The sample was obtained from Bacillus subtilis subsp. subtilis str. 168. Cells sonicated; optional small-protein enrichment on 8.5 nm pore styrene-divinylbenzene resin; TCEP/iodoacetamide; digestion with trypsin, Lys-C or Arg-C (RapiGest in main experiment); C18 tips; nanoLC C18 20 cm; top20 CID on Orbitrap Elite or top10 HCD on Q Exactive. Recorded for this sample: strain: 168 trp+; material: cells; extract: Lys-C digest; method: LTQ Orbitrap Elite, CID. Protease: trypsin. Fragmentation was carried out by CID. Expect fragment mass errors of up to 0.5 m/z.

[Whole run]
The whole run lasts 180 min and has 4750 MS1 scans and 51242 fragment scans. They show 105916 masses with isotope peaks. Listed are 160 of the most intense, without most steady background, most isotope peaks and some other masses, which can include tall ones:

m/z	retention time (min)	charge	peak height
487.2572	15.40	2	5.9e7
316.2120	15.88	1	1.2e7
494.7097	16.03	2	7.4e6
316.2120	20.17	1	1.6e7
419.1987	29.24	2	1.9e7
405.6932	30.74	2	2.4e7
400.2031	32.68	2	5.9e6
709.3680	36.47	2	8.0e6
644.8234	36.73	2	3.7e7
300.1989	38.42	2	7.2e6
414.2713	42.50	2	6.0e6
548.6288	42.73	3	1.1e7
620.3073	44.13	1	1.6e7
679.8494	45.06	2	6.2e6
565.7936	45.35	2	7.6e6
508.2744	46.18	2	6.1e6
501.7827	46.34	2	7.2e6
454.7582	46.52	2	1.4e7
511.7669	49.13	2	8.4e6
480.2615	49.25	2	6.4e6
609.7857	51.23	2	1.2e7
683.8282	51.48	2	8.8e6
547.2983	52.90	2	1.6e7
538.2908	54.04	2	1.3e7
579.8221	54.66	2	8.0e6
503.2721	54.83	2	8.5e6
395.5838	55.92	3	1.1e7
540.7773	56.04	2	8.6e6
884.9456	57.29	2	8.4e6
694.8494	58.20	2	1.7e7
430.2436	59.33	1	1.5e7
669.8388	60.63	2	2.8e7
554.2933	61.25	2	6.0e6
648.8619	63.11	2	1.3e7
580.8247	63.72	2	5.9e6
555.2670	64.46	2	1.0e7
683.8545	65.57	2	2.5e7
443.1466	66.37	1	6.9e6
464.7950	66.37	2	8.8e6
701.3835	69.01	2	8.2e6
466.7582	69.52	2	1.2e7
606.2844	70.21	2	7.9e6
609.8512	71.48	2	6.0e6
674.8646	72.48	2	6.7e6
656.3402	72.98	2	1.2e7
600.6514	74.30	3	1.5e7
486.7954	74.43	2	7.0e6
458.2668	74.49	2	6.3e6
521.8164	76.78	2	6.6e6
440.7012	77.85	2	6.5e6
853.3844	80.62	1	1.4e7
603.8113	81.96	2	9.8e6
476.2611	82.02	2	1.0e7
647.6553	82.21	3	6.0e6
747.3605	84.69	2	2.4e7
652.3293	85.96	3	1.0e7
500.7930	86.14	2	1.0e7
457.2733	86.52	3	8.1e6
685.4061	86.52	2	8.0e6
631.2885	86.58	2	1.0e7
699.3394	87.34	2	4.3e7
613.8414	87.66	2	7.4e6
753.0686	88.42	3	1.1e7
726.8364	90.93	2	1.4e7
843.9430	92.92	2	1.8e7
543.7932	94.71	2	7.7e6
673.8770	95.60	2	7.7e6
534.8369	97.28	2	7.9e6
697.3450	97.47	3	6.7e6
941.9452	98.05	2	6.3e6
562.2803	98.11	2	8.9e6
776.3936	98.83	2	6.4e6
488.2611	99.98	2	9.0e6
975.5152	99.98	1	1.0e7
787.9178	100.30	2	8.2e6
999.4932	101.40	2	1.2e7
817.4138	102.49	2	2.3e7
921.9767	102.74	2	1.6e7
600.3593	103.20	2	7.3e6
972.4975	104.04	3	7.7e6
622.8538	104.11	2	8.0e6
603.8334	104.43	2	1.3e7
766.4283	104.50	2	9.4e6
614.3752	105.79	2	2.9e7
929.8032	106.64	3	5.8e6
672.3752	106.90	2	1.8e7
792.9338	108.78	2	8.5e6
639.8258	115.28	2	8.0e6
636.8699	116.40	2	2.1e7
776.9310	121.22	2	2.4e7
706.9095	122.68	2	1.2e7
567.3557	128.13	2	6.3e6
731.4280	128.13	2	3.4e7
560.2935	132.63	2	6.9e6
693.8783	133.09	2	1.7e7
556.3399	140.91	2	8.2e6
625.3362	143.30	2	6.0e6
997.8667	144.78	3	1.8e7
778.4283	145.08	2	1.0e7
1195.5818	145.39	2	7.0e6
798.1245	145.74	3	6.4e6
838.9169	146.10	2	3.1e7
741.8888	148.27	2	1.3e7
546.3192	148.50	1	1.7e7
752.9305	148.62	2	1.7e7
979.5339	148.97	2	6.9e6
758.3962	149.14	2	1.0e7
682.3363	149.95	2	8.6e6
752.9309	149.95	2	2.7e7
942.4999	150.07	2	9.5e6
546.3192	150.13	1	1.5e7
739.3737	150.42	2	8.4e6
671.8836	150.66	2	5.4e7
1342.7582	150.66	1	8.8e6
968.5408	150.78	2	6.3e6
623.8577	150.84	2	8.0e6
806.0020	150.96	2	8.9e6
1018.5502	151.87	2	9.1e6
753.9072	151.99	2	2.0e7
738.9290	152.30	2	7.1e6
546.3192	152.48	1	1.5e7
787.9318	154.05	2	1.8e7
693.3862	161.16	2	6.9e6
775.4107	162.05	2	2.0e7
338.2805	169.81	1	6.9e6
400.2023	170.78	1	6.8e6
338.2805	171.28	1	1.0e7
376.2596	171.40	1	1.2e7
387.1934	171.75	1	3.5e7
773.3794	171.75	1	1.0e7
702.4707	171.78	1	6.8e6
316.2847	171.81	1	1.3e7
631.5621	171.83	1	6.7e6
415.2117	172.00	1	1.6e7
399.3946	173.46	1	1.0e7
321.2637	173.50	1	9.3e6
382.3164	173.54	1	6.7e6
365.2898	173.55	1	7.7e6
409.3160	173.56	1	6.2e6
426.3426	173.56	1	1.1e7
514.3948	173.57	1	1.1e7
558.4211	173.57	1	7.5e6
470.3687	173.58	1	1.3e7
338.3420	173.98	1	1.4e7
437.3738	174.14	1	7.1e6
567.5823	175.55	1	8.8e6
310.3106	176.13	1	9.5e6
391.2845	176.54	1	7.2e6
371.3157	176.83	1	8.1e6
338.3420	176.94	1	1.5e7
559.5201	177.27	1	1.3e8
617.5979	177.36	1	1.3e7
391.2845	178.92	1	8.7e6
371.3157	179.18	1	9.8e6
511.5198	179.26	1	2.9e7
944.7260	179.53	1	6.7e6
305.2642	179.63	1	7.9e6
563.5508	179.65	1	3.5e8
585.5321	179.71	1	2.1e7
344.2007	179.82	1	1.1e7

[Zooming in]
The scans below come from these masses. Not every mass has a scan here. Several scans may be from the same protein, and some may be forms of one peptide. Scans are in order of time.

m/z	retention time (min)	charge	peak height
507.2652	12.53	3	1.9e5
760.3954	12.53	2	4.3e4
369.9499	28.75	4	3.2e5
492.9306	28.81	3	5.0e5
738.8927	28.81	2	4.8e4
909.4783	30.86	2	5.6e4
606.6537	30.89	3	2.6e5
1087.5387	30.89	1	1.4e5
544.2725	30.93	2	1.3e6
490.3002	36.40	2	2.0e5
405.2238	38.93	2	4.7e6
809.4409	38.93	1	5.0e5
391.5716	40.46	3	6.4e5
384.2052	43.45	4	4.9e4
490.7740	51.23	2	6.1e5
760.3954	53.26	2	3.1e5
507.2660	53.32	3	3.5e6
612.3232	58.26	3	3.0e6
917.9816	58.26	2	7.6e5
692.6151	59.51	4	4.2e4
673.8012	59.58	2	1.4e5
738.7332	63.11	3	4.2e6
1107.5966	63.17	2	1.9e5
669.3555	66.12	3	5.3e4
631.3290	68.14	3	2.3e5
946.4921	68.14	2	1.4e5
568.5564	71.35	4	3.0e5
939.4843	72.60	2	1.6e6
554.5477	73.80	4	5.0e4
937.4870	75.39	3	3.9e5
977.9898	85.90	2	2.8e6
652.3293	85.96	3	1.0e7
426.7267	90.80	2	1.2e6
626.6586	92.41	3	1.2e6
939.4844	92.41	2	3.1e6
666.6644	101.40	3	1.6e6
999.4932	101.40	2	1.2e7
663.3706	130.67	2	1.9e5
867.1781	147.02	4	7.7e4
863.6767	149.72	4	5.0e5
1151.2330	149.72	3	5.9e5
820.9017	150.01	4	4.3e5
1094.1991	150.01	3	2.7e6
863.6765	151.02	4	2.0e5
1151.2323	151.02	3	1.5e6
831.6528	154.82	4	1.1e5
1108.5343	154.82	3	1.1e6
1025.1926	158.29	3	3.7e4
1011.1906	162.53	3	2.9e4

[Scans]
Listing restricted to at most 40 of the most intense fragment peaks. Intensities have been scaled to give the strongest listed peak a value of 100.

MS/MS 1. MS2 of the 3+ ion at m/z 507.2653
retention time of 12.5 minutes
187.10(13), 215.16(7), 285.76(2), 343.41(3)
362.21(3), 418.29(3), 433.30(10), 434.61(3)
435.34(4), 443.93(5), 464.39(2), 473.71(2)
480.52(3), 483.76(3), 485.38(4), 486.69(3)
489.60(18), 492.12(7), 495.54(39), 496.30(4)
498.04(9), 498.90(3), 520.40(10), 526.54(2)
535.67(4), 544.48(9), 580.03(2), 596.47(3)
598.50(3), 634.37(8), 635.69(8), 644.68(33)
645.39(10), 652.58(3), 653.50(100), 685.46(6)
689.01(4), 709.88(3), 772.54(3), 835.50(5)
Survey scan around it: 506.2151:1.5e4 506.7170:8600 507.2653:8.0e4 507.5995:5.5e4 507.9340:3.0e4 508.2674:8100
Explained peaks: 187.10 a2; 215.16 b2; 362.21 y3; 418.29 y8++; 433.30 y4; 443.93 b8++; 485.38 b4; 520.40 y5; 544.48 b10++; 580.03 b11++; 596.47 y11++; 598.50 b5; 634.37 y6; 653.50 y12++; 685.46 b6; 709.88 y13++; 772.54 b7; 835.50 y8
Possible peptides:
#1 TLNRLSSNNSASQK, 99%

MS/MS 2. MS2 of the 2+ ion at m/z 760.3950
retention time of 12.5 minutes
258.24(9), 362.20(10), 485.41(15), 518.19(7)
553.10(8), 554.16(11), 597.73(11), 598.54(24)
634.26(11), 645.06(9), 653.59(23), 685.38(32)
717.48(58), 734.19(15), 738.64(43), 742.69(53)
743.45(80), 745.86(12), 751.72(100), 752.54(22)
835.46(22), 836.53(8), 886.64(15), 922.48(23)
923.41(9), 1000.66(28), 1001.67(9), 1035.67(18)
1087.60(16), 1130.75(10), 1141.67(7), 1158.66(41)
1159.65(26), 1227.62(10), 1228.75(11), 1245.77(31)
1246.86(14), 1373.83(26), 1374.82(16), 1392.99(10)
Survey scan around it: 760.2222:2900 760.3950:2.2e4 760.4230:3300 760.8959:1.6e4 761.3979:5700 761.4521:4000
The same neutral mass as scan 1, at another charge and at about the same time. Shared peaks include scan 1's b4, b5, b6, y3, y8 and y12++.
Explained peaks: 258.24 y2-NH3; 362.20 y3; 485.41 b4; 518.19 y10++; 598.54 b5; 653.59 y12++; 685.38 b6; 751.72 precursor-H2O++; 835.46 y8; 836.53 y8 isotope; 886.64 b8; 922.48 y9; 923.41 y9 isotope; 1000.66 b9; 1001.67 b9 isotope; 1035.67 y10; 1087.60 b10; 1130.75 a11; 1141.67 b11-NH3; 1158.66 b11; 1159.65 b11 isotope; 1228.75 b12-NH3; 1245.77 b12; 1246.86 b12 isotope; 1373.83 b13; 1374.82 b13 isotope
Possible peptides:
#1 TLNRLSSNNSASQK, 99%

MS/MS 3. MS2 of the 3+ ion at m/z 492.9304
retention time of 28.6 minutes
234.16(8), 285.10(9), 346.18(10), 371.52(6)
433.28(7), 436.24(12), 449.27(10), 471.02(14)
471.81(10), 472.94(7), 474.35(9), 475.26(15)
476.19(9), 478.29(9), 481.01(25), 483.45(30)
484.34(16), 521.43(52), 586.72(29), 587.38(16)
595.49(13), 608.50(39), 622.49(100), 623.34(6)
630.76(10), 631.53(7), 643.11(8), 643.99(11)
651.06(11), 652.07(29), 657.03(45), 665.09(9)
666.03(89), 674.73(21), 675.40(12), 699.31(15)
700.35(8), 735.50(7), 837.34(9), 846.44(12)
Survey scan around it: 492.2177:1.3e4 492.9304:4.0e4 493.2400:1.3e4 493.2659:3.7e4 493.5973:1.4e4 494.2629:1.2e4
Explained peaks: 234.16 y2; 371.52 b6++; 436.24 y4; 521.43 b9++; 595.49 y11++; 622.49 b11++; 657.03 b12-H2O++; 666.03 b12++; 735.50 y7
Possible peptides:
#1 MRGQIRGLEMASK, 99%

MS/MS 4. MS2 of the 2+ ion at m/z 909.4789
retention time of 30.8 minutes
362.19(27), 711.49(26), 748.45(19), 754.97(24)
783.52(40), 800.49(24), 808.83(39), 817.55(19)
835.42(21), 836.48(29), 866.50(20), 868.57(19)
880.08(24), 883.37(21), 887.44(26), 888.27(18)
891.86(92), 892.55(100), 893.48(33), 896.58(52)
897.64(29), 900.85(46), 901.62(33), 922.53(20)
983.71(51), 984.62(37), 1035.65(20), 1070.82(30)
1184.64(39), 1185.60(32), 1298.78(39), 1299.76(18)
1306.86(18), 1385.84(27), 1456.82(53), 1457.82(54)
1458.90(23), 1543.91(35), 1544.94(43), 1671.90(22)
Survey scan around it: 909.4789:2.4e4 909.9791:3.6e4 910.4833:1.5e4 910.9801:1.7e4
Compared with scan 2, the neutral mass is about 298.17 Da heavier. The peaks in common include that scan's y3, y8, y9 and y10. Shifted by that mass: that scan's b4 to 783.52 (b7 here), b5 to 896.58 (b8 here), b6 to 983.71 (b9 here), b8 to 1184.64 (b11 here), b9 to 1298.78 (b12 here).
Explained peaks: 362.19 y3; 748.45 y7; 783.52 b7; 817.55 y15++ or y8-H2O; 835.42 y8; 836.48 b16++; 868.57 a8; 896.58 b8; 897.64 b8 isotope; 900.85 precursor-H2O++; 922.53 y9; 983.71 b9; 984.62 b9 isotope; 1035.65 y10; 1070.82 b10; 1184.64 b11; 1185.60 b11 isotope; 1298.78 b12; 1299.76 b12 isotope; 1385.84 b13; 1456.82 b14; 1457.82 b14 isotope; 1543.91 b15; 1671.90 b16
Possible peptides:
#1 ALNTLNRLSSNNSASQK, 99%

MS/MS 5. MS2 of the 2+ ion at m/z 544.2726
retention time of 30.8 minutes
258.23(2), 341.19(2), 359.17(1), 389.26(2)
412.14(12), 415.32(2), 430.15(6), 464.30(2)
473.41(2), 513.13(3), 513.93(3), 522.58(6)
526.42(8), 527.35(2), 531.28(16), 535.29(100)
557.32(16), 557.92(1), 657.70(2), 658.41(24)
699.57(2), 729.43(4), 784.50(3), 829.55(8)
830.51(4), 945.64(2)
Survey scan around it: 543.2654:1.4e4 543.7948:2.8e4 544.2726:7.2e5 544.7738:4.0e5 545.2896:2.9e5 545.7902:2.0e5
Explained peaks: 341.19 b3-H2O; 359.17 b3; 389.26 y3; 412.14 b4-H2O; 430.15 b4; 464.30 y9-H2O++; 513.13 b5-H2O; 531.28 b5; 535.29 precursor-H2O++; 557.32 y5; 658.41 y6; 699.57 b7; 729.43 y7; 945.64 y9
Possible peptides:
#1 [Carbamyl]-VDTATPANQK, 90%

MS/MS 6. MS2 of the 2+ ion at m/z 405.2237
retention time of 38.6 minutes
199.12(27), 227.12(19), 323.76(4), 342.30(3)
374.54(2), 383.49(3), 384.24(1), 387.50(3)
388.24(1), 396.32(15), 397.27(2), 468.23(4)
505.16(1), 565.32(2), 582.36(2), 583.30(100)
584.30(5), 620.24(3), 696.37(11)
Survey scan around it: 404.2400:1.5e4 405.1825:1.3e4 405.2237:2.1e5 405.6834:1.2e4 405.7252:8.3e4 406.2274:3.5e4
Explained peaks: 199.12 a2; 227.12 b2; 342.30 b3; 396.32 precursor-H2O++; 468.23 y4; 565.32 y5-H2O; 583.30 y5; 584.30 y5 isotope; 696.37 y6
Possible peptides:
#1 LLDGTYK, 98%

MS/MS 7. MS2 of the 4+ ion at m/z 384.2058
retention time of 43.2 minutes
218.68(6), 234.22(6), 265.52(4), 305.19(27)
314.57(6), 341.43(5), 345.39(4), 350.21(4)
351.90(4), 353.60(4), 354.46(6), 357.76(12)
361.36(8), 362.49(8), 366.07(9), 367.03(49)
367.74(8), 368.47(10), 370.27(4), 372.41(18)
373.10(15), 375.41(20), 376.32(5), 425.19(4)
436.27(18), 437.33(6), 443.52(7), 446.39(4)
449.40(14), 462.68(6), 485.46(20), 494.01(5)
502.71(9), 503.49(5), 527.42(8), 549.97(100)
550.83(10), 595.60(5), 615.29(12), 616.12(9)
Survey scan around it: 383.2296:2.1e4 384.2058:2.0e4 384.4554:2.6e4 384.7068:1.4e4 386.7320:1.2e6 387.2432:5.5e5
Compared with scan 3, the neutral mass is about 57.02 Da heavier. Shared peaks include scan 3's y2, y4 and y11++. Moved by the same mass, divided by the ion's charge: that scan's b9++ to 549.97.
Explained peaks: 234.22 y2; 305.19 y3; 345.39 b2; 367.03 b9+++; 368.47 y7++; 436.27 y4; 437.33 y4 isotope; 446.39 y8++; 449.40 y12+++; 485.46 b8++; 502.71 y9++; 549.97 b9++; 595.60 y11++; 615.29 b10++ or a5
Possible peptides:
#1 [Carbamidomethyl]-MRGQIRGLEMASK, 80%

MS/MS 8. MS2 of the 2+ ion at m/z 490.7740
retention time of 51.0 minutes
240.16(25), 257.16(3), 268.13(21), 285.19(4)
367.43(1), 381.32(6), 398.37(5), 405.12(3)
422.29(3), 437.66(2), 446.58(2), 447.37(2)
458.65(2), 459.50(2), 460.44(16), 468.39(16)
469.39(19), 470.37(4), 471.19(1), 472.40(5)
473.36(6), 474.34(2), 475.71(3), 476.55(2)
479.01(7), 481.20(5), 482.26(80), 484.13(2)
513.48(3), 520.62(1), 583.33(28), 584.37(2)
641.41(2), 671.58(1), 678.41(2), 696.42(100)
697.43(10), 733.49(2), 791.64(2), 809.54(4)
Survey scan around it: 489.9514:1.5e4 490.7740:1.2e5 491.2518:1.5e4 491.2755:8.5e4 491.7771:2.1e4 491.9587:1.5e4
Against scan 6, the neutral mass is about 171.10 Da heavier. Recurring here: scan 6's y4, y5 and y6. Shifted by that mass: scan 6's b2 to 398.37 (b3 here), b3 to 513.48 (b4 here).
Explained peaks: 268.13 b2-NH3; 285.19 b2; 381.32 b3-NH3; 398.37 b3; 468.39 y4; 482.26 precursor-H2O++; 513.48 b4; 583.33 y5; 584.37 y5 isotope; 696.42 y6; 697.43 y6 isotope; 809.54 y7
Possible peptides:
#1 K[Carbamyl]LLDGTYK, 60%
#2 [Carbamyl]-KLLDGTYK, 30%
Localization is not certain.

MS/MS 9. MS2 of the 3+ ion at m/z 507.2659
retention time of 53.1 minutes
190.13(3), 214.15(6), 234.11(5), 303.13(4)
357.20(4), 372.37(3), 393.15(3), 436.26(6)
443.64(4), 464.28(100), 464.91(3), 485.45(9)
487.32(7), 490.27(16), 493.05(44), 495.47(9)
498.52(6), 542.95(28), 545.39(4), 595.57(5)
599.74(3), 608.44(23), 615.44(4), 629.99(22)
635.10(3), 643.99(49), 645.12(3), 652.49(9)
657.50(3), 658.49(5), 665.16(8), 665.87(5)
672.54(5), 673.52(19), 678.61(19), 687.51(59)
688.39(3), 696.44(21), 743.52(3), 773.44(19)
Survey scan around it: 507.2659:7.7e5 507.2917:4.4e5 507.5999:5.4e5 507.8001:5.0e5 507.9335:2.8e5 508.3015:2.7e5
Against scan 3, the neutral mass is about 43.01 Da heavier. Shared peaks include that scan's y2, y4 and y11++. Shifted by that mass, divided by the ion's charge: scan 3's b6++ to 393.15, b9++ to 542.95, b11++ to 643.99, b12++ to 687.51.
Explained peaks: 234.11 y2; 303.13 a2; 393.15 b6++; 436.26 y4; 542.95 b9++; 595.57 y11++; 608.44 b10++; 643.99 b11++; 673.52 y12++; 678.61 b12-H2O++ or y6; 687.51 b12++
Possible peptides:
#1 [Carbamyl]-MRGQIRGLEMASK, 85%

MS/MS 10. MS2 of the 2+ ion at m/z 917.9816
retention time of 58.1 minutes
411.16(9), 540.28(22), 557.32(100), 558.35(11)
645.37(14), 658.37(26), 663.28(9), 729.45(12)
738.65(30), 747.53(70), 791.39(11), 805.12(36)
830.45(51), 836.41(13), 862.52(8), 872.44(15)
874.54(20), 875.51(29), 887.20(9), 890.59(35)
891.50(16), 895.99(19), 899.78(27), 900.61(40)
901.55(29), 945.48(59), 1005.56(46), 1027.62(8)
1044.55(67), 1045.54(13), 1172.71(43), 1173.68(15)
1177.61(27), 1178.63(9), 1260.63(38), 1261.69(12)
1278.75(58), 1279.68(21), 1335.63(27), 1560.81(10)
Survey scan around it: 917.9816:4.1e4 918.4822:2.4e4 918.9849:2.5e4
Relative to scan 5, this peptide measures about 747.42 Da heavier. Shared peaks include scan 5's y5, y6, y7 and y9. Moved by the same mass: that scan's b4 to 1177.61 (b11 here), b5 to 1278.75 (b12 here).
Explained peaks: 540.28 y5-NH3; 557.32 y5; 558.35 y5 isotope; 645.37 b6-H2O; 658.37 y6; 663.28 b6; 729.45 y7; 747.53 y14++; 791.39 b7; 805.12 y15++; 830.45 y8; 862.52 a8; 872.44 b8-H2O; 890.59 b8; 891.50 b8 isotope; 945.48 y9; 1005.56 b9; 1027.62 y10-NH3; 1044.55 y10; 1045.54 y10 isotope; 1172.71 y11; 1173.68 y11 isotope; 1177.61 b11; 1178.63 b11 isotope; 1260.63 b12-H2O; 1278.75 b12; 1279.68 b12 isotope; 1335.63 y12; 1560.81 b15
Possible peptides:
#1 LLDGTYKVDTATPANQK, 99%

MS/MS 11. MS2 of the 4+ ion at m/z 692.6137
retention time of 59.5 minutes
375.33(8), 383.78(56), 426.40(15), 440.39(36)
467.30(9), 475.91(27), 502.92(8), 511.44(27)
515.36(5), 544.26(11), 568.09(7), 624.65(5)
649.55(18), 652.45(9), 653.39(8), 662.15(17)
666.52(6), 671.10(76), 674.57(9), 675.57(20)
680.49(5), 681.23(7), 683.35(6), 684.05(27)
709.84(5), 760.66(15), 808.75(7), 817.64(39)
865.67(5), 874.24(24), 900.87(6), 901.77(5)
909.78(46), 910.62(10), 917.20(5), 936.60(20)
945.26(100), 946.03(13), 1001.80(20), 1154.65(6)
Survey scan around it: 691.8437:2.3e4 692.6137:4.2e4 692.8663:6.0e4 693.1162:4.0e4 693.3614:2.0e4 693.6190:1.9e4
Explained peaks: 383.78 b6++; 440.39 b7++; 475.91 b8++; 511.44 b9++; 515.36 b4; 568.09 b10++; 652.45 b5; 666.52 b12-H2O++; 675.57 b12++; 709.84 y13++; 760.66 y14++; 817.64 y15++; 874.24 y16++; 909.78 y17++; 945.26 y18++; 1001.80 y19++ or b18-H2O++
Possible peptides:
#1 MRINHNIAALNTLNRLSSNNSASQK, 90%

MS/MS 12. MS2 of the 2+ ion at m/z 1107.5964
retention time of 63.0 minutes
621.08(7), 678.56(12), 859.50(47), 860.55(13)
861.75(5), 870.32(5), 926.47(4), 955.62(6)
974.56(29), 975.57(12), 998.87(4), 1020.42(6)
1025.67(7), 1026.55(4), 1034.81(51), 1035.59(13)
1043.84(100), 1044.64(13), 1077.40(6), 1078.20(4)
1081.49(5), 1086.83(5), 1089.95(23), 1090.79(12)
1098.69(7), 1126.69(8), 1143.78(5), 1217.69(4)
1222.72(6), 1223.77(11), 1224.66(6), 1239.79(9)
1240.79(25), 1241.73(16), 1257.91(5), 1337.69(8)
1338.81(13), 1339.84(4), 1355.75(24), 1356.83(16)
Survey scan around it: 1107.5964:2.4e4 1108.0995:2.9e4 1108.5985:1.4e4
Explained peaks: 678.56 b13++ or y14-H2O++; 859.50 y9; 860.55 y9 isotope; 974.56 y10; 975.57 y10 isotope; 1034.81 b21++; 1098.69 precursor-H2O++; 1217.69 y13; 1222.72 b12-H2O; 1223.77 b12-NH3; 1224.66 b12-NH3 isotope; 1240.79 b12; 1241.73 b12 isotope; 1337.69 b13-H2O; 1338.81 b13-NH3; 1339.84 b13-NH3 isotope; 1355.75 b13; 1356.83 b13 isotope
Possible peptides:
#1 LSSGLRINRAGDDAAGLAISEK, 90%

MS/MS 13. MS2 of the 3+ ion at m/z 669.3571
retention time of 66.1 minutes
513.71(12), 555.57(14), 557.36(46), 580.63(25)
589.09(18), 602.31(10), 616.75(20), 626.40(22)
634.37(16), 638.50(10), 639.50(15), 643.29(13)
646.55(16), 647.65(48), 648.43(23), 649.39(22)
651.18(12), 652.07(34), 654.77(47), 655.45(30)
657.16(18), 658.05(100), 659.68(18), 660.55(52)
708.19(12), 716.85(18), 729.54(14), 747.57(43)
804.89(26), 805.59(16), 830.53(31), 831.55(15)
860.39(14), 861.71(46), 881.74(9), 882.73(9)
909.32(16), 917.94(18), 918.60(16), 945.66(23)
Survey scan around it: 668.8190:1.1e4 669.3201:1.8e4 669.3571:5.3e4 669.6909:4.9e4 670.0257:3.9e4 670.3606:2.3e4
Relative to scan 10, this peptide measures about 171.10 Da heavier. Shared peaks include scan 10's y5, y7, y8, y14++ and y15++.
Explained peaks: 557.36 y5; 589.09 b10++; 639.50 b11++; 729.54 y7; 747.57 y14++; 804.89 y15++; 830.53 y8; 831.55 y8 isotope; 861.71 y16++; 917.94 y17++; 945.66 y9 or b8-NH3
Possible peptides:
#1 [Carbamyl]-KLLDGTYKVDTATPANQK, 50%
#2 K[Carbamyl]LLDGTYKVDTATPANQK, 35%
Localization is not certain.

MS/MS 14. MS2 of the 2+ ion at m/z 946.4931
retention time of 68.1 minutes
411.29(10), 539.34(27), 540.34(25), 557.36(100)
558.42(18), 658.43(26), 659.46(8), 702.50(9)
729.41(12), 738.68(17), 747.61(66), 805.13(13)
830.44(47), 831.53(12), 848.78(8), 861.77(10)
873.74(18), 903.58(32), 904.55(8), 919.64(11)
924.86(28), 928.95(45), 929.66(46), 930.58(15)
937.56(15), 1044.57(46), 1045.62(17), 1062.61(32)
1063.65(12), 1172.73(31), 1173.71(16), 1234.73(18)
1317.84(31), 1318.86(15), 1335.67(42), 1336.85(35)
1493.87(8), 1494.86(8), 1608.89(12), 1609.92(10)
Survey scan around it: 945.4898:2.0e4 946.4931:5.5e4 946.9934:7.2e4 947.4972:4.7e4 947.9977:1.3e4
Relative to scan 10, this peptide measures about 57.02 Da heavier. The peaks in common include that scan's y6, y7, y8, y10, y11, y12, y14++ and y15++. Moved by the same mass: that scan's b9 to 1062.61, b11 to 1234.73.
Explained peaks: 539.34 b5-H2O or y5-H2O; 557.36 y5 or b5; 658.43 y6; 659.46 y6 isotope; 702.50 b6-H2O; 729.41 y7; 747.61 y14++; 805.13 y15++; 830.44 y8; 861.77 y16++; 873.74 b16++; 929.66 b8-H2O; 937.56 precursor-H2O++; 1044.57 y10; 1062.61 b9; 1063.65 b9 isotope; 1172.73 y11; 1173.71 y11 isotope; 1234.73 b11; 1335.67 y12; 1336.85 y12 isotope; 1493.87 y14; 1494.86 y14 isotope; 1608.89 y15; 1609.92 y15 isotope
Possible peptides:
#1 [Carbamidomethyl]-LLDGTYKVDTATPANQK, 85%

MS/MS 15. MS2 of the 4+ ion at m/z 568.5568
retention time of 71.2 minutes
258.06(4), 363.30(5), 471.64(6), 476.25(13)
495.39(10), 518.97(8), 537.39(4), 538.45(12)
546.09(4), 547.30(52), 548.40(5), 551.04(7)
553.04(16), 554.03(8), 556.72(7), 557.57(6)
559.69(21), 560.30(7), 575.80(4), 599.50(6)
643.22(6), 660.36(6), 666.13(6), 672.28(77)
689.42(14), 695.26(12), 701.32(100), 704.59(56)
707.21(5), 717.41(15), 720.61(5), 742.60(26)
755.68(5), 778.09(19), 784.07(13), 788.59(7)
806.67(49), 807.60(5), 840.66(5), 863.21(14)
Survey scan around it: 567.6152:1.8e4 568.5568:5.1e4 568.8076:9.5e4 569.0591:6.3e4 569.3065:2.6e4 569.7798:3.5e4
Explained peaks: 363.30 y3; 476.25 y4; 495.39 b14+++; 518.97 b15+++ or b9-H2O++; 547.30 y5; 548.40 y5 isotope; 660.36 y6; 672.28 y20+++; 701.32 y21+++; 717.41 y7; 742.60 b14++; 778.09 b15++; 788.59 y8; 806.67 b16++; 863.21 b17++
Possible peptides:
#1 [Carbamidomethyl]-LSSGLRINRAGDDAAGLAISEK, 65%

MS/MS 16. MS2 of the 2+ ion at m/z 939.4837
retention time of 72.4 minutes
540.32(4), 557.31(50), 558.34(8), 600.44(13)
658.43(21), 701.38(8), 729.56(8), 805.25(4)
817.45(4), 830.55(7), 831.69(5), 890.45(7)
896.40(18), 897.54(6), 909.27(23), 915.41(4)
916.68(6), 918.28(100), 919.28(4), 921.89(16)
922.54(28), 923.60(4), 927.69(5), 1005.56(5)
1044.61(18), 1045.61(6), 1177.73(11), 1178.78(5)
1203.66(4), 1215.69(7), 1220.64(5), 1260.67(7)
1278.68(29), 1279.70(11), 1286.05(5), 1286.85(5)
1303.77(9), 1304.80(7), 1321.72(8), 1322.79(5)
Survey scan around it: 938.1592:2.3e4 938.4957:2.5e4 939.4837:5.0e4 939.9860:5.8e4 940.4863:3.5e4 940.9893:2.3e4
Explained peaks: 540.32 y5-NH3; 557.31 y5; 558.34 y5 isotope; 658.43 y6; 729.56 y7; 817.45 b7-NH3; 830.55 y8; 916.68 b8-NH3; 1044.61 y10; 1045.61 y10 isotope; 1203.66 b11-NH3; 1215.69 y11; 1220.64 b11; 1303.77 b12-H2O; 1321.72 b12; 1322.79 b12 isotope
Possible peptides:
#1 LLDGTYK[Carbamyl]VDTATPANQK, 35%
#2 [Carbamyl]-LLDGTYKVDTATPANQK, 5%
Localization is not certain.

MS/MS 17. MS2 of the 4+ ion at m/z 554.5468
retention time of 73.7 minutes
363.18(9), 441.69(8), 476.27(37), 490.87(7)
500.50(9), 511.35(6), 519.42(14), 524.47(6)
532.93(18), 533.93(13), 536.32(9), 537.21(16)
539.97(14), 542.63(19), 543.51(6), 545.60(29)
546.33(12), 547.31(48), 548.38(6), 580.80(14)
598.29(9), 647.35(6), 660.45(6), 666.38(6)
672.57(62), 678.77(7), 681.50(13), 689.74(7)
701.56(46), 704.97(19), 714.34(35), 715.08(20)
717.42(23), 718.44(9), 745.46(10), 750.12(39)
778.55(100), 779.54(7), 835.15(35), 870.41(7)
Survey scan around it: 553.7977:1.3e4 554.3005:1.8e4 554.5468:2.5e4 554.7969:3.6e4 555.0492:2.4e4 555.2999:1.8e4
Explained peaks: 363.18 y3; 476.27 y4; 519.42 b16+++; 545.60 y11++; 547.31 y5; 548.38 y5 isotope; 580.80 b18+++ or y17-H2O+++; 660.45 y6; 672.57 y20+++; 701.56 y21+++; 714.34 b14++; 717.42 y7; 718.44 y7 isotope; 750.12 b15++; 778.55 b16++; 835.15 b17++
Possible peptides:
#1 LSSGLRIN[Deamidated]RAGDDAAGLAISEK, 75%

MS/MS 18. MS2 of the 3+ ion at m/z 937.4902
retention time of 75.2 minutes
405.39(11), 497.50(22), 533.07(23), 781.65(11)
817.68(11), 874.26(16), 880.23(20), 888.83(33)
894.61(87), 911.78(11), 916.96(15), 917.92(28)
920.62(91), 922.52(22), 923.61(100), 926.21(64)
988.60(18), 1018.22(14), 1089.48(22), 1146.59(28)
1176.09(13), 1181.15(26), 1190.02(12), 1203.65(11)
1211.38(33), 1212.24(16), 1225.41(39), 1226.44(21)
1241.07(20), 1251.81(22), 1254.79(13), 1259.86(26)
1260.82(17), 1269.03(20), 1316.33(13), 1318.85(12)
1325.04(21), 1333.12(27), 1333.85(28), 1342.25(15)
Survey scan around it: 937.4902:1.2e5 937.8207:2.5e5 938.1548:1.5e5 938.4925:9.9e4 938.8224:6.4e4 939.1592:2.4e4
Against scan 11, this peptide measures about 43.02 Da heavier. Recurring here: scan 11's y15++ and y16++. Moved by the same mass, divided by the ion's charge: that scan's b6++ to 405.39, b8++ to 497.50, b9++ to 533.07.
Explained peaks: 405.39 b6++; 497.50 b8++; 533.07 b9++; 817.68 y15++; 874.26 y16++; 888.83 b15++ or b24+++; 922.52 y9 or b7; 988.60 b17++; 1089.48 b19++; 1190.02 b21++; 1225.41 b22++; 1241.07 y23++; 1259.86 b23-H2O++; 1269.03 b23++; 1318.85 y24++; 1333.12 b24++
Possible peptides:
#1 [Carbamyl]-MRINHNIAALNTLNRLSSNNSASQK, 70%

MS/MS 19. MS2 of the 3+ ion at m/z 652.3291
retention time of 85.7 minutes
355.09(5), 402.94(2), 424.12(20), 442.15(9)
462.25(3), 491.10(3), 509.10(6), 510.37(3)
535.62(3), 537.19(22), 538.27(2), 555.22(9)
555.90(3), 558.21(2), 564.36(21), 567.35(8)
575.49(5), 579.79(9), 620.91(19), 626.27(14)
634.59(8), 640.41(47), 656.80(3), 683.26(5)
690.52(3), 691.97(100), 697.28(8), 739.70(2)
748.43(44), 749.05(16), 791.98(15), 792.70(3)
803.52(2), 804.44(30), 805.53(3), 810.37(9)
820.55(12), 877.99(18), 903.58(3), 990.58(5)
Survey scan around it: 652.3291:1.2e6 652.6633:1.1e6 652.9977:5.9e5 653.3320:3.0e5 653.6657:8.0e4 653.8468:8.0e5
Explained peaks: 355.09 b4-H2O; 402.94 y7++; 442.15 b5-H2O; 462.25 y4; 555.22 b6-H2O or y10-H2O++; 564.36 y10++; 567.35 b12-H2O++; 575.49 y5; 620.91 y11++; 626.27 b7-H2O; 690.52 y6; 691.97 y13++; 697.28 b8-H2O; 748.43 y14++; 791.98 y15++; 804.44 y7; 805.53 y7 isotope; 810.37 b9-H2O; 820.55 y16++; 877.99 y17++; 903.58 y8; 990.58 y9
Possible peptides:
#1 EADGSIAALHSVNDLDVTK, 99%

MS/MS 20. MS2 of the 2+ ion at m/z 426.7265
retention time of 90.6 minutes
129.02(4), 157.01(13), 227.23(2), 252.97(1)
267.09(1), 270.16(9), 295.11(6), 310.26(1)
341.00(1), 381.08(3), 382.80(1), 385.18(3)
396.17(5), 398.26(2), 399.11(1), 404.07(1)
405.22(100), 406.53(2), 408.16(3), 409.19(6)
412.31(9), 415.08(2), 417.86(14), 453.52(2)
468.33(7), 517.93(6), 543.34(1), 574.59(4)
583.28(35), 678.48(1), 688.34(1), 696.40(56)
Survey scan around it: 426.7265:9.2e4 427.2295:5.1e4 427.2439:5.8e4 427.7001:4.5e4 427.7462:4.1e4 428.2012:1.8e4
Against scan 6, the neutral mass is about 43.01 Da heavier. Recurring here: scan 6's y4, y5 and y6. Moved by the same mass: that scan's b2 to 270.16, b3 to 385.18.
Explained peaks: 157.01 b1; 270.16 b2; 385.18 b3; 417.86 precursor-H2O++; 468.33 y4; 543.34 b5; 583.28 y5; 696.40 y6
Possible peptides:
#1 [Carbamyl]-LLDGTYK, 80%

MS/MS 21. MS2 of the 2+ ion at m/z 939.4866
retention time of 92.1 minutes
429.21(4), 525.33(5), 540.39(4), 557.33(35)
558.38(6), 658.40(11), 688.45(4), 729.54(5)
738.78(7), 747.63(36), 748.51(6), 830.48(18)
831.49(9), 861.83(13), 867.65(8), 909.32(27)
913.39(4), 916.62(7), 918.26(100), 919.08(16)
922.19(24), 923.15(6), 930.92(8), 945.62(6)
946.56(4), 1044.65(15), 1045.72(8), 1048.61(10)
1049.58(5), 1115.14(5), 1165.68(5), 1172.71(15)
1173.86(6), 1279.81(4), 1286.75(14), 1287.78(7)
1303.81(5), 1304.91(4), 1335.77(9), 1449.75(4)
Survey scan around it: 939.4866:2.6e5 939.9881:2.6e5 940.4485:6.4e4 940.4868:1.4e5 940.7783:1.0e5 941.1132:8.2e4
Relative to scan 14, this peptide measures about 14.01 Da lighter. The peaks in common include scan 14's y6, y7, y8, y10, y11, y12, y14++ and y16++. Moved by the same mass: scan 14's b9 to 1048.61.
Explained peaks: 525.33 b5-H2O; 540.39 y5-NH3; 557.33 y5; 558.38 y5 isotope; 658.40 y6; 688.45 b6-H2O; 729.54 y7; 747.63 y14++; 830.48 y8; 831.49 y8 isotope; 861.83 y16++; 916.62 b8-NH3; 945.62 y9; 946.56 y9 isotope; 1044.65 y10; 1045.72 y10 isotope; 1048.61 b9; 1049.58 b9 isotope; 1172.71 y11; 1173.86 y11 isotope; 1303.81 b12-H2O; 1304.91 b12-H2O isotope; 1335.77 y12
Possible peptides:
#1 [Carbamyl]-LLDGTYKVDTATPANQK, 85%

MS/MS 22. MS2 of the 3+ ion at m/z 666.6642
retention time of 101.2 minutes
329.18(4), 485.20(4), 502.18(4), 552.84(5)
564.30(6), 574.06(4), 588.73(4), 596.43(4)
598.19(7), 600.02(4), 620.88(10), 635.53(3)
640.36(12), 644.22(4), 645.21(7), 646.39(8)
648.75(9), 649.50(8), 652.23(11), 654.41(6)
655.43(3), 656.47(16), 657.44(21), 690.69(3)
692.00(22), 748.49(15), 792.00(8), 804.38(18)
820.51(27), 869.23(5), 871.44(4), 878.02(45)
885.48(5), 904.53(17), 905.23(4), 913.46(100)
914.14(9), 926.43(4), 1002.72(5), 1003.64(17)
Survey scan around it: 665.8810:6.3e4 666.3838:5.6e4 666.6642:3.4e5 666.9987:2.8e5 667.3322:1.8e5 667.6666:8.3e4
Compared with scan 19, the neutral mass is about 43.01 Da heavier. The peaks in common include scan 19's y7, y10++, y11++, y13++, y14++, y15++, y16++ and y17++.
Explained peaks: 329.18 y3-H2O; 485.20 b5-H2O; 564.30 y10++; 620.88 y11++; 656.47 y12++; 692.00 y13++; 748.49 y14++; 792.00 y15++; 804.38 y7; 820.51 y16++; 871.44 b9; 878.02 y17++; 885.48 y8-H2O; 904.53 y18-H2O++; 913.46 y18++; 926.43 b18++
Possible peptides:
#1 [Carbamyl]-EADGSIAALHSVNDLDVTK, 85%

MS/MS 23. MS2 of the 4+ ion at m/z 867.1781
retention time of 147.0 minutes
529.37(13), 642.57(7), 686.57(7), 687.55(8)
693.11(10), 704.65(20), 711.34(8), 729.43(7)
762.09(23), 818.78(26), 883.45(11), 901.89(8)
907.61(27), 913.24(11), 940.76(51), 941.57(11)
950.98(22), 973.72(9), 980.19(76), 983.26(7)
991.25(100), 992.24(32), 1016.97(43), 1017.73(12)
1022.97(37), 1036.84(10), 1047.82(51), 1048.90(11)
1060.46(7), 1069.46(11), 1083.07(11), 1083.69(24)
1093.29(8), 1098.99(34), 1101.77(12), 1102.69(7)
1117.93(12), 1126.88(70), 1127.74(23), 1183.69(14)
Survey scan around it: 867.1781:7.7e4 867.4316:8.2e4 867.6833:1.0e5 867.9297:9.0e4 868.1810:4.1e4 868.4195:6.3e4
Explained peaks: 529.37 b5; 704.65 y12++; 711.34 b7-H2O; 729.43 b7; 762.09 y13++; 913.24 y24+++; 940.76 y16++; 950.98 y25+++; 980.19 y26+++; 991.25 y17++; 1022.97 y27+++; 1047.82 y18++; 1060.46 y28+++; 1083.07 y19++; 1098.99 y29+++; 1126.88 y20++
Possible peptides:
#1 ATDLQSIQDEISALTDEIDGISNRTE[Carbamidomethyl]FNGKK, 45%
#2 ATDLQSIQDEISALTDEIDGISNRTEFNGK[Carbamidomethyl]K, 15%
#3 ATDLQSIQDEISALTDEID[Carbamidomethyl]GISNRTEFNGKK, 5%
Localization is not certain.

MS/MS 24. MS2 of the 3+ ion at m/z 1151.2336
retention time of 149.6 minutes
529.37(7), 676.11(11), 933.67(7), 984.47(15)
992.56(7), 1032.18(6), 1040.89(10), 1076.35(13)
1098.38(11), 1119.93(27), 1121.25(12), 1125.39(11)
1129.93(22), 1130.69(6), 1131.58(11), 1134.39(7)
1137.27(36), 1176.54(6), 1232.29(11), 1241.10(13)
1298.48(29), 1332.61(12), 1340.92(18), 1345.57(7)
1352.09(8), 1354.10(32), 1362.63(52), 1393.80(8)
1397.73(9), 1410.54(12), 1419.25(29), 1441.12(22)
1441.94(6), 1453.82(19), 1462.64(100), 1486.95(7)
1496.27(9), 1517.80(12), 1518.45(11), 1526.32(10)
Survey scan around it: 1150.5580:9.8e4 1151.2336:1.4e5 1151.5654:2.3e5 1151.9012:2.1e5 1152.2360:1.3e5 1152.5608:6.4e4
Explained peaks: 529.37 b5; 933.67 y16++; 984.47 y17++; 1040.89 y18++; 1076.35 y19++; 1119.93 y20++; 1176.54 y21++; 1241.10 y22++; 1298.48 y23++; 1362.63 y24++; 1393.80 y12; 1462.64 y26++; 1526.32 y27++
Possible peptides:
#1 ATDLQSIQDEISALTDEIDGISNRTEFNGK[Carbamyl]K, 25%

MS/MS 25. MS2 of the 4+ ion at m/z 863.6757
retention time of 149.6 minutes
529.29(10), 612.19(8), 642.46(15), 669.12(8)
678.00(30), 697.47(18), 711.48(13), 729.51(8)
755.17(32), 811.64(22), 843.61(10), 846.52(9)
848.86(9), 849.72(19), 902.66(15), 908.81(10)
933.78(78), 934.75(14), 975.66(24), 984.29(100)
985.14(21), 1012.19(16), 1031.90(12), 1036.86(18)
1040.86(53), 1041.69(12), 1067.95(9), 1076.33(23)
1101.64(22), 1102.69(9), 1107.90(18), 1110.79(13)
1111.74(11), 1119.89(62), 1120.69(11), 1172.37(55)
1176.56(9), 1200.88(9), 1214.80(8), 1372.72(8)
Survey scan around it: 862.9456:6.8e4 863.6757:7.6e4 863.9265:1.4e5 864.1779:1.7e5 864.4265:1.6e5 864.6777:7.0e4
Explained peaks: 529.29 b5; 669.12 y11++; 697.47 y12++; 729.51 b7; 755.17 y13++; 811.64 y14++; 908.81 y24+++; 933.78 y16++; 984.29 y17++; 1040.86 y18++; 1076.33 y19++; 1101.64 b10; 1102.69 b10 isotope; 1119.89 y20++; 1176.56 y21++; 1372.72 b13
Possible peptides:
#1 ATDLQSIQDEISALTDEIDGISNRTEFNGK[Carbamyl]K, 30%

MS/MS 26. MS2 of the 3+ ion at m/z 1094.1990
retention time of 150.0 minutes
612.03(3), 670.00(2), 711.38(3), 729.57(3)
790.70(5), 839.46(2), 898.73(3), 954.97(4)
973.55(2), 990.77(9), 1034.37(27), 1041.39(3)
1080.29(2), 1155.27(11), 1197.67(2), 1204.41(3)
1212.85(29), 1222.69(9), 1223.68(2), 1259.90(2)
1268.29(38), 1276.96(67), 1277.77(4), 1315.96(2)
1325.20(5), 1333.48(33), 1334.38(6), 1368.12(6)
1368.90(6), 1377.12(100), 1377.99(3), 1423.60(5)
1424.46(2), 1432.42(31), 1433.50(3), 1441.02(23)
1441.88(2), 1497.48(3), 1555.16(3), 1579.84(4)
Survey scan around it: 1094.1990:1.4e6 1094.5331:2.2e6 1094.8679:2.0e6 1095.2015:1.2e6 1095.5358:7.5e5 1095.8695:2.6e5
Explained peaks: 612.03 y11++; 711.38 b7-H2O; 729.57 b7; 898.73 y16++; 990.77 y18++; 1034.37 y19++ or y9-H2O; 1155.27 y21++; 1197.67 b11-NH3; 1212.85 y22++; 1222.69 y11; 1223.68 y11 isotope; 1276.96 y23++; 1333.48 y24++; 1377.12 y25++; 1441.02 y26++; 1497.48 y27++; 1579.84 y14
Possible peptides:
#1 ATDLQSIQDEISALTDEIDGISNRTEFNGK, 90%

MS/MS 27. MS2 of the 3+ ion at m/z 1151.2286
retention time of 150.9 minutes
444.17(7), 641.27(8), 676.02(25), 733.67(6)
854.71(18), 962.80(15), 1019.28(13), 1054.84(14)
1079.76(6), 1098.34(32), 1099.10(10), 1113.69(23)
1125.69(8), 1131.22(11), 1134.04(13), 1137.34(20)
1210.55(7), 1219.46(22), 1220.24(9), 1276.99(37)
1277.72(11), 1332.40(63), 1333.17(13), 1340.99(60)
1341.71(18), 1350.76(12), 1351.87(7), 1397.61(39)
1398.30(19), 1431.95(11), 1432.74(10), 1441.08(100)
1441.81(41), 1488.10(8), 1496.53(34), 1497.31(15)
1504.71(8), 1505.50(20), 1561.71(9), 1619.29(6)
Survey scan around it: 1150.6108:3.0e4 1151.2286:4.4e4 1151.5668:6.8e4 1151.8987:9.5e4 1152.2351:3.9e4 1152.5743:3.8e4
Explained peaks: 444.17 b4; 641.27 b6-H2O; 676.02 y12++; 733.67 y13++; 854.71 y15++; 962.80 y17++; 1019.28 y18++; 1054.84 y19++; 1098.34 y20++; 1219.46 y22++; 1276.99 y23++; 1340.99 y24++; 1350.76 y12; 1351.87 y12 isotope; 1397.61 y25++ or b13-H2O; 1431.95 y26-H2O++; 1441.08 y26++; 1504.71 y27++; 1561.71 y28++ or y14-NH3; 1619.29 y29++
Possible peptides:
#1 [Carbamyl]-ATDLQSIQDEISALTDEIDGISNRTEFNGKK, 75%

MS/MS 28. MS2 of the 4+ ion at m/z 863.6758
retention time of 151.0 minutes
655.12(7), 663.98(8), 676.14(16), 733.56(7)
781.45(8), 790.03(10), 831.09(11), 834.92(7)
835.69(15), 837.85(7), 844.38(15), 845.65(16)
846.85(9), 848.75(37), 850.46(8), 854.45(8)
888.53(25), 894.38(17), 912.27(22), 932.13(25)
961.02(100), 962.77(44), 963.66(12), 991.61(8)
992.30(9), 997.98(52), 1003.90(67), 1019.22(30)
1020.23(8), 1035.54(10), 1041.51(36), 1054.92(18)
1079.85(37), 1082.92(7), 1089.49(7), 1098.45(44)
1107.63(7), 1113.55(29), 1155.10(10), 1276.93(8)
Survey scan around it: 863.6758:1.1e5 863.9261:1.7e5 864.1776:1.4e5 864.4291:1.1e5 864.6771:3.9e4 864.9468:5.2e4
Explained peaks: 676.14 y12++; 733.56 y13++; 790.03 y14++; 845.65 y15-H2O++ or y23-H2O+++; 854.45 y15++; 894.38 y24+++; 912.27 y16++; 932.13 y25+++; 961.02 y26+++; 962.77 y17++; 1003.90 y27+++; 1019.22 y18++; 1041.51 y28+++; 1054.92 y19++; 1079.85 y29+++ or b20++; 1098.45 y20++; 1113.55 y30+++; 1276.93 y23++
Possible peptides:
#1 [Carbamyl]-ATDLQSIQDEISALTDEIDGISNRTEFNGKK, 40%

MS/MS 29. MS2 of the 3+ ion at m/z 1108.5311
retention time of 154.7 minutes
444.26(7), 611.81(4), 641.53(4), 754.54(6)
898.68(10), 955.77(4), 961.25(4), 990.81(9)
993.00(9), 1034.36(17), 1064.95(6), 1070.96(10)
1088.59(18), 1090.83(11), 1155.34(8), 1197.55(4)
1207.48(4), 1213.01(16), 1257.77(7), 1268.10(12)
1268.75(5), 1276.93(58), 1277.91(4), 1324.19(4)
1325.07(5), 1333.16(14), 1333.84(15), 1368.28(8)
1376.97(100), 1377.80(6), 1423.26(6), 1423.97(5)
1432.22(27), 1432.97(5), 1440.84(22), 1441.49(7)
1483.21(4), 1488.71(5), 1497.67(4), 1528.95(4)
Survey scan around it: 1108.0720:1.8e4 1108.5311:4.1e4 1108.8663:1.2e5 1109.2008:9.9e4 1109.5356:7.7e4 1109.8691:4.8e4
Explained peaks: 444.26 b4; 611.81 y11++; 898.68 y16++; 990.81 y18++; 1034.36 y19++ or y9-H2O; 1070.96 b20-H2O++ or y29+++; 1090.83 y20++; 1155.34 y21++; 1213.01 y22++; 1257.77 b11; 1268.10 y23-NH3++ or y23-H2O++; 1276.93 y23++; 1324.19 y24-H2O++; 1333.16 y24++; 1376.97 y25++; 1440.84 y26++; 1528.95 b14
Possible peptides:
#1 [Carbamyl]-ATDLQSIQDEISALTDEIDGISNRTEFNGK, 35%

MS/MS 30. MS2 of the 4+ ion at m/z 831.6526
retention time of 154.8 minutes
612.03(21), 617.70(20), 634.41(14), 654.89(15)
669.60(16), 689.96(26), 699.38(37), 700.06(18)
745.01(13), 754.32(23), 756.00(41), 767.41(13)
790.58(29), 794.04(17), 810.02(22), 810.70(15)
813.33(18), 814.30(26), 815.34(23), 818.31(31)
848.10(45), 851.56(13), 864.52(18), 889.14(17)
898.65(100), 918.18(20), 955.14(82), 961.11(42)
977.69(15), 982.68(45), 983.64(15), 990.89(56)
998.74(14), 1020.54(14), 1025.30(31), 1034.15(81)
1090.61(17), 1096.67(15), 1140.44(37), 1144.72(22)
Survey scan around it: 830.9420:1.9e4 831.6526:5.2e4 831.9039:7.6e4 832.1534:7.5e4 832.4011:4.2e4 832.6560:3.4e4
Explained peaks: 612.03 y11++; 669.60 y12++; 689.96 y19+++; 754.32 b7-H2O; 790.58 y14++; 848.10 y15++; 851.56 y7 or y23+++; 898.65 y16++; 955.14 y17++; 961.11 y26+++; 990.89 y18++; 998.74 y27+++; 1034.15 y19++; 1090.61 y20++
Possible peptides:
#1 [Carbamyl]-ATDLQSIQDEISALTDEIDGISNRTEFNGK, 25%

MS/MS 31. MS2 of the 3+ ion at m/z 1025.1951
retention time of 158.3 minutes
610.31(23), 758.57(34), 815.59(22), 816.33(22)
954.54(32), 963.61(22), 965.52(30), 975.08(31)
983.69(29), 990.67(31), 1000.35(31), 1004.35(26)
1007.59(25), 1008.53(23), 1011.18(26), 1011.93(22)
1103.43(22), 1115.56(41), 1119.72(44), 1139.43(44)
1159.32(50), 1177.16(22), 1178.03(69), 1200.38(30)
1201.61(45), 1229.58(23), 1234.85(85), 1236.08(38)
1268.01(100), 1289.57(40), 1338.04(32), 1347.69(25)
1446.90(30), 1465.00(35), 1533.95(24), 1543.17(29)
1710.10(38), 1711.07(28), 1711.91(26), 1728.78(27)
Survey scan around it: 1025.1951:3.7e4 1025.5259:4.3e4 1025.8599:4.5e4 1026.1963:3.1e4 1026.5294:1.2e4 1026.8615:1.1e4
Explained peaks: 758.57 b6; 815.59 b7; 983.69 b9-NH3; 990.67 y10; 1119.72 y11; 1229.58 b23++
Possible peptides:
#1 [Carbamyl]-NLVFQIGANATQQISVNIEDMGADALGIK, 40%

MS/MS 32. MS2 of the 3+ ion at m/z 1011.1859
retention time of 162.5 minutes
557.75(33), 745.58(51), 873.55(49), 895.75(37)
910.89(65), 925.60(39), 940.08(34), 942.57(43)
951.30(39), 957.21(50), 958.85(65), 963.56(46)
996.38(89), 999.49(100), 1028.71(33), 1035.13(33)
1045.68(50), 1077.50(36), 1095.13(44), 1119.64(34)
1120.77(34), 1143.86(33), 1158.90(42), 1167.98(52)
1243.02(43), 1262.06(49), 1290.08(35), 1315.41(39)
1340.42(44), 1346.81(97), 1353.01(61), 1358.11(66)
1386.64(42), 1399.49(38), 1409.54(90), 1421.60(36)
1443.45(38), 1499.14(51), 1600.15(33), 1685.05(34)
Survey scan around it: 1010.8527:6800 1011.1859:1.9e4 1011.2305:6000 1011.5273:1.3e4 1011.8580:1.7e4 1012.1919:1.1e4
Explained peaks: 957.21 b18++; 1095.13 y21++; 1119.64 y11; 1346.81 y13; 1358.11 b26++; 1386.64 b13 or b27++; 1443.45 b28++
Possible peptides:
#1 NLVFQIGAN[Deamidated]ATQQISVNIEDMGADALGIK, 50%
#2 N[Deamidated]LVFQIGANATQQISVNIEDMGADALGIK, 10%
#3 NLVFQIGANATQQ[Deamidated]ISVNIEDMGADALGIK, 5%
#4 NLVFQIGANATQQISVN[Deamidated]IEDMGADALGIK, 5%
Localization is not certain.

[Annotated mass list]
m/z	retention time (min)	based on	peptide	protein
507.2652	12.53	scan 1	TLNRLSSNNSASQK	hag
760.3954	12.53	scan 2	TLNRLSSNNSASQK	hag
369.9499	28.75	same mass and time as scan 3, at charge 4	MRGQIRGLEMASK	hag
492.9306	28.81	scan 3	MRGQIRGLEMASK	hag
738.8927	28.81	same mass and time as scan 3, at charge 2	MRGQIRGLEMASK	hag
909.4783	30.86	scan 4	ALNTLNRLSSNNSASQK	hag
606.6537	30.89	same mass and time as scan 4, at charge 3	ALNTLNRLSSNNSASQK	hag
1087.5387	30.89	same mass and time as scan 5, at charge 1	[Carbamyl]-VDTATPANQK	hag
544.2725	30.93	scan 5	[Carbamyl]-VDTATPANQK	hag
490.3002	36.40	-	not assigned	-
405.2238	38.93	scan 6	LLDGTYK	hag
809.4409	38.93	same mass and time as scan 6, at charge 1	LLDGTYK	hag
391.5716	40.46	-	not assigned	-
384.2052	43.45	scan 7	[Carbamidomethyl]-MRGQIRGLEMASK (uncertain)	hag, if the peptide is right
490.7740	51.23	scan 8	K[Carbamyl]LLDGTYK (site uncertain)	hag
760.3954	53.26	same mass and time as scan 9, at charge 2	[Carbamyl]-MRGQIRGLEMASK	hag
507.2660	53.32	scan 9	[Carbamyl]-MRGQIRGLEMASK	hag
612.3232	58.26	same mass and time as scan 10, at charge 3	LLDGTYKVDTATPANQK	hag
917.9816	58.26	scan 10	LLDGTYKVDTATPANQK	hag
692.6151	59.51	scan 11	MRINHNIAALNTLNRLSSNNSASQK	hag
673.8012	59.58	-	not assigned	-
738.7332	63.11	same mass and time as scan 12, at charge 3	LSSGLRINRAGDDAAGLAISEK	hag
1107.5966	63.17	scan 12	LSSGLRINRAGDDAAGLAISEK	hag
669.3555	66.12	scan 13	[Carbamyl]-KLLDGTYKVDTATPANQK (site uncertain)	hag
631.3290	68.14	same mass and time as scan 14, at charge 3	[Carbamidomethyl]-LLDGTYKVDTATPANQK	hag
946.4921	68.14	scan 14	[Carbamidomethyl]-LLDGTYKVDTATPANQK	hag
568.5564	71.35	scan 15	[Carbamidomethyl]-LSSGLRINRAGDDAAGLAISEK (uncertain)	hag, if the peptide is right
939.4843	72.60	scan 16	LLDGTYK[Carbamyl]VDTATPANQK (only a guess)	hag, if the peptide is right
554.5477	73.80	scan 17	LSSGLRIN[Deamidated]RAGDDAAGLAISEK (uncertain)	hag, if the peptide is right
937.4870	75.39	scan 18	[Carbamyl]-MRINHNIAALNTLNRLSSNNSASQK (uncertain)	hag, if the peptide is right
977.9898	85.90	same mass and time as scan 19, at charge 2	EADGSIAALHSVNDLDVTK	hag
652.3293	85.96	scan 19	EADGSIAALHSVNDLDVTK	hag
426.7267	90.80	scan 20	[Carbamyl]-LLDGTYK (uncertain)	hag, if the peptide is right
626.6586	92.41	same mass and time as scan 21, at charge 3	[Carbamyl]-LLDGTYKVDTATPANQK	hag
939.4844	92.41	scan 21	[Carbamyl]-LLDGTYKVDTATPANQK	hag
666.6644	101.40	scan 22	[Carbamyl]-EADGSIAALHSVNDLDVTK	hag
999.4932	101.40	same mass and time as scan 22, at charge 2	[Carbamyl]-EADGSIAALHSVNDLDVTK	hag
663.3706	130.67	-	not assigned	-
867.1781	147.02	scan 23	ATDLQSIQDEISALTDEIDGISNRTE[Carbamidomethyl]FNGKK (only a guess)	hag, if the peptide is right
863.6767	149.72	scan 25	ATDLQSIQDEISALTDEIDGISNRTEFNGK[Carbamyl]K (only a guess)	hag, if the peptide is right
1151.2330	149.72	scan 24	ATDLQSIQDEISALTDEIDGISNRTEFNGK[Carbamyl]K (only a guess)	hag, if the peptide is right
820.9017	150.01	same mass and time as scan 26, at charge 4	ATDLQSIQDEISALTDEIDGISNRTEFNGK	hag
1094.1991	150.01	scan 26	ATDLQSIQDEISALTDEIDGISNRTEFNGK	hag
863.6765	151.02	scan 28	[Carbamyl]-ATDLQSIQDEISALTDEIDGISNRTEFNGKK (only a guess)	hag, if the peptide is right
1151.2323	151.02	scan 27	[Carbamyl]-ATDLQSIQDEISALTDEIDGISNRTEFNGKK (uncertain)	hag, if the peptide is right
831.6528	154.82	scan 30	[Carbamyl]-ATDLQSIQDEISALTDEIDGISNRTEFNGK (only a guess)	hag, if the peptide is right
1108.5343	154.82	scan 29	[Carbamyl]-ATDLQSIQDEISALTDEIDGISNRTEFNGK (only a guess)	hag, if the peptide is right
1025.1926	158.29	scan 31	[Carbamyl]-NLVFQIGANATQQISVNIEDMGADALGIK (only a guess)	hag, if the peptide is right
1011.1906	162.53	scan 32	NLVFQIGAN[Deamidated]ATQQISVNIEDMGADALGIK (only a guess)	hag, if the peptide is right

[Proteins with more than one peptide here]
- Scans 1, 2, 3, 4, 5, 6, 8, 9, 10, 11, 12, 13, 14, 19, 21, 22 and 26: 12 peptides of Flagellin (hag, P02968). These scans cover residues 1-25, 30-64, 106-153 and 183-201 of its 304 residues. Scans 7, 15, 16, 17, 18, 20, 23, 24, 25, 27, 28, 29, 30, 31 and 32 may belong here too.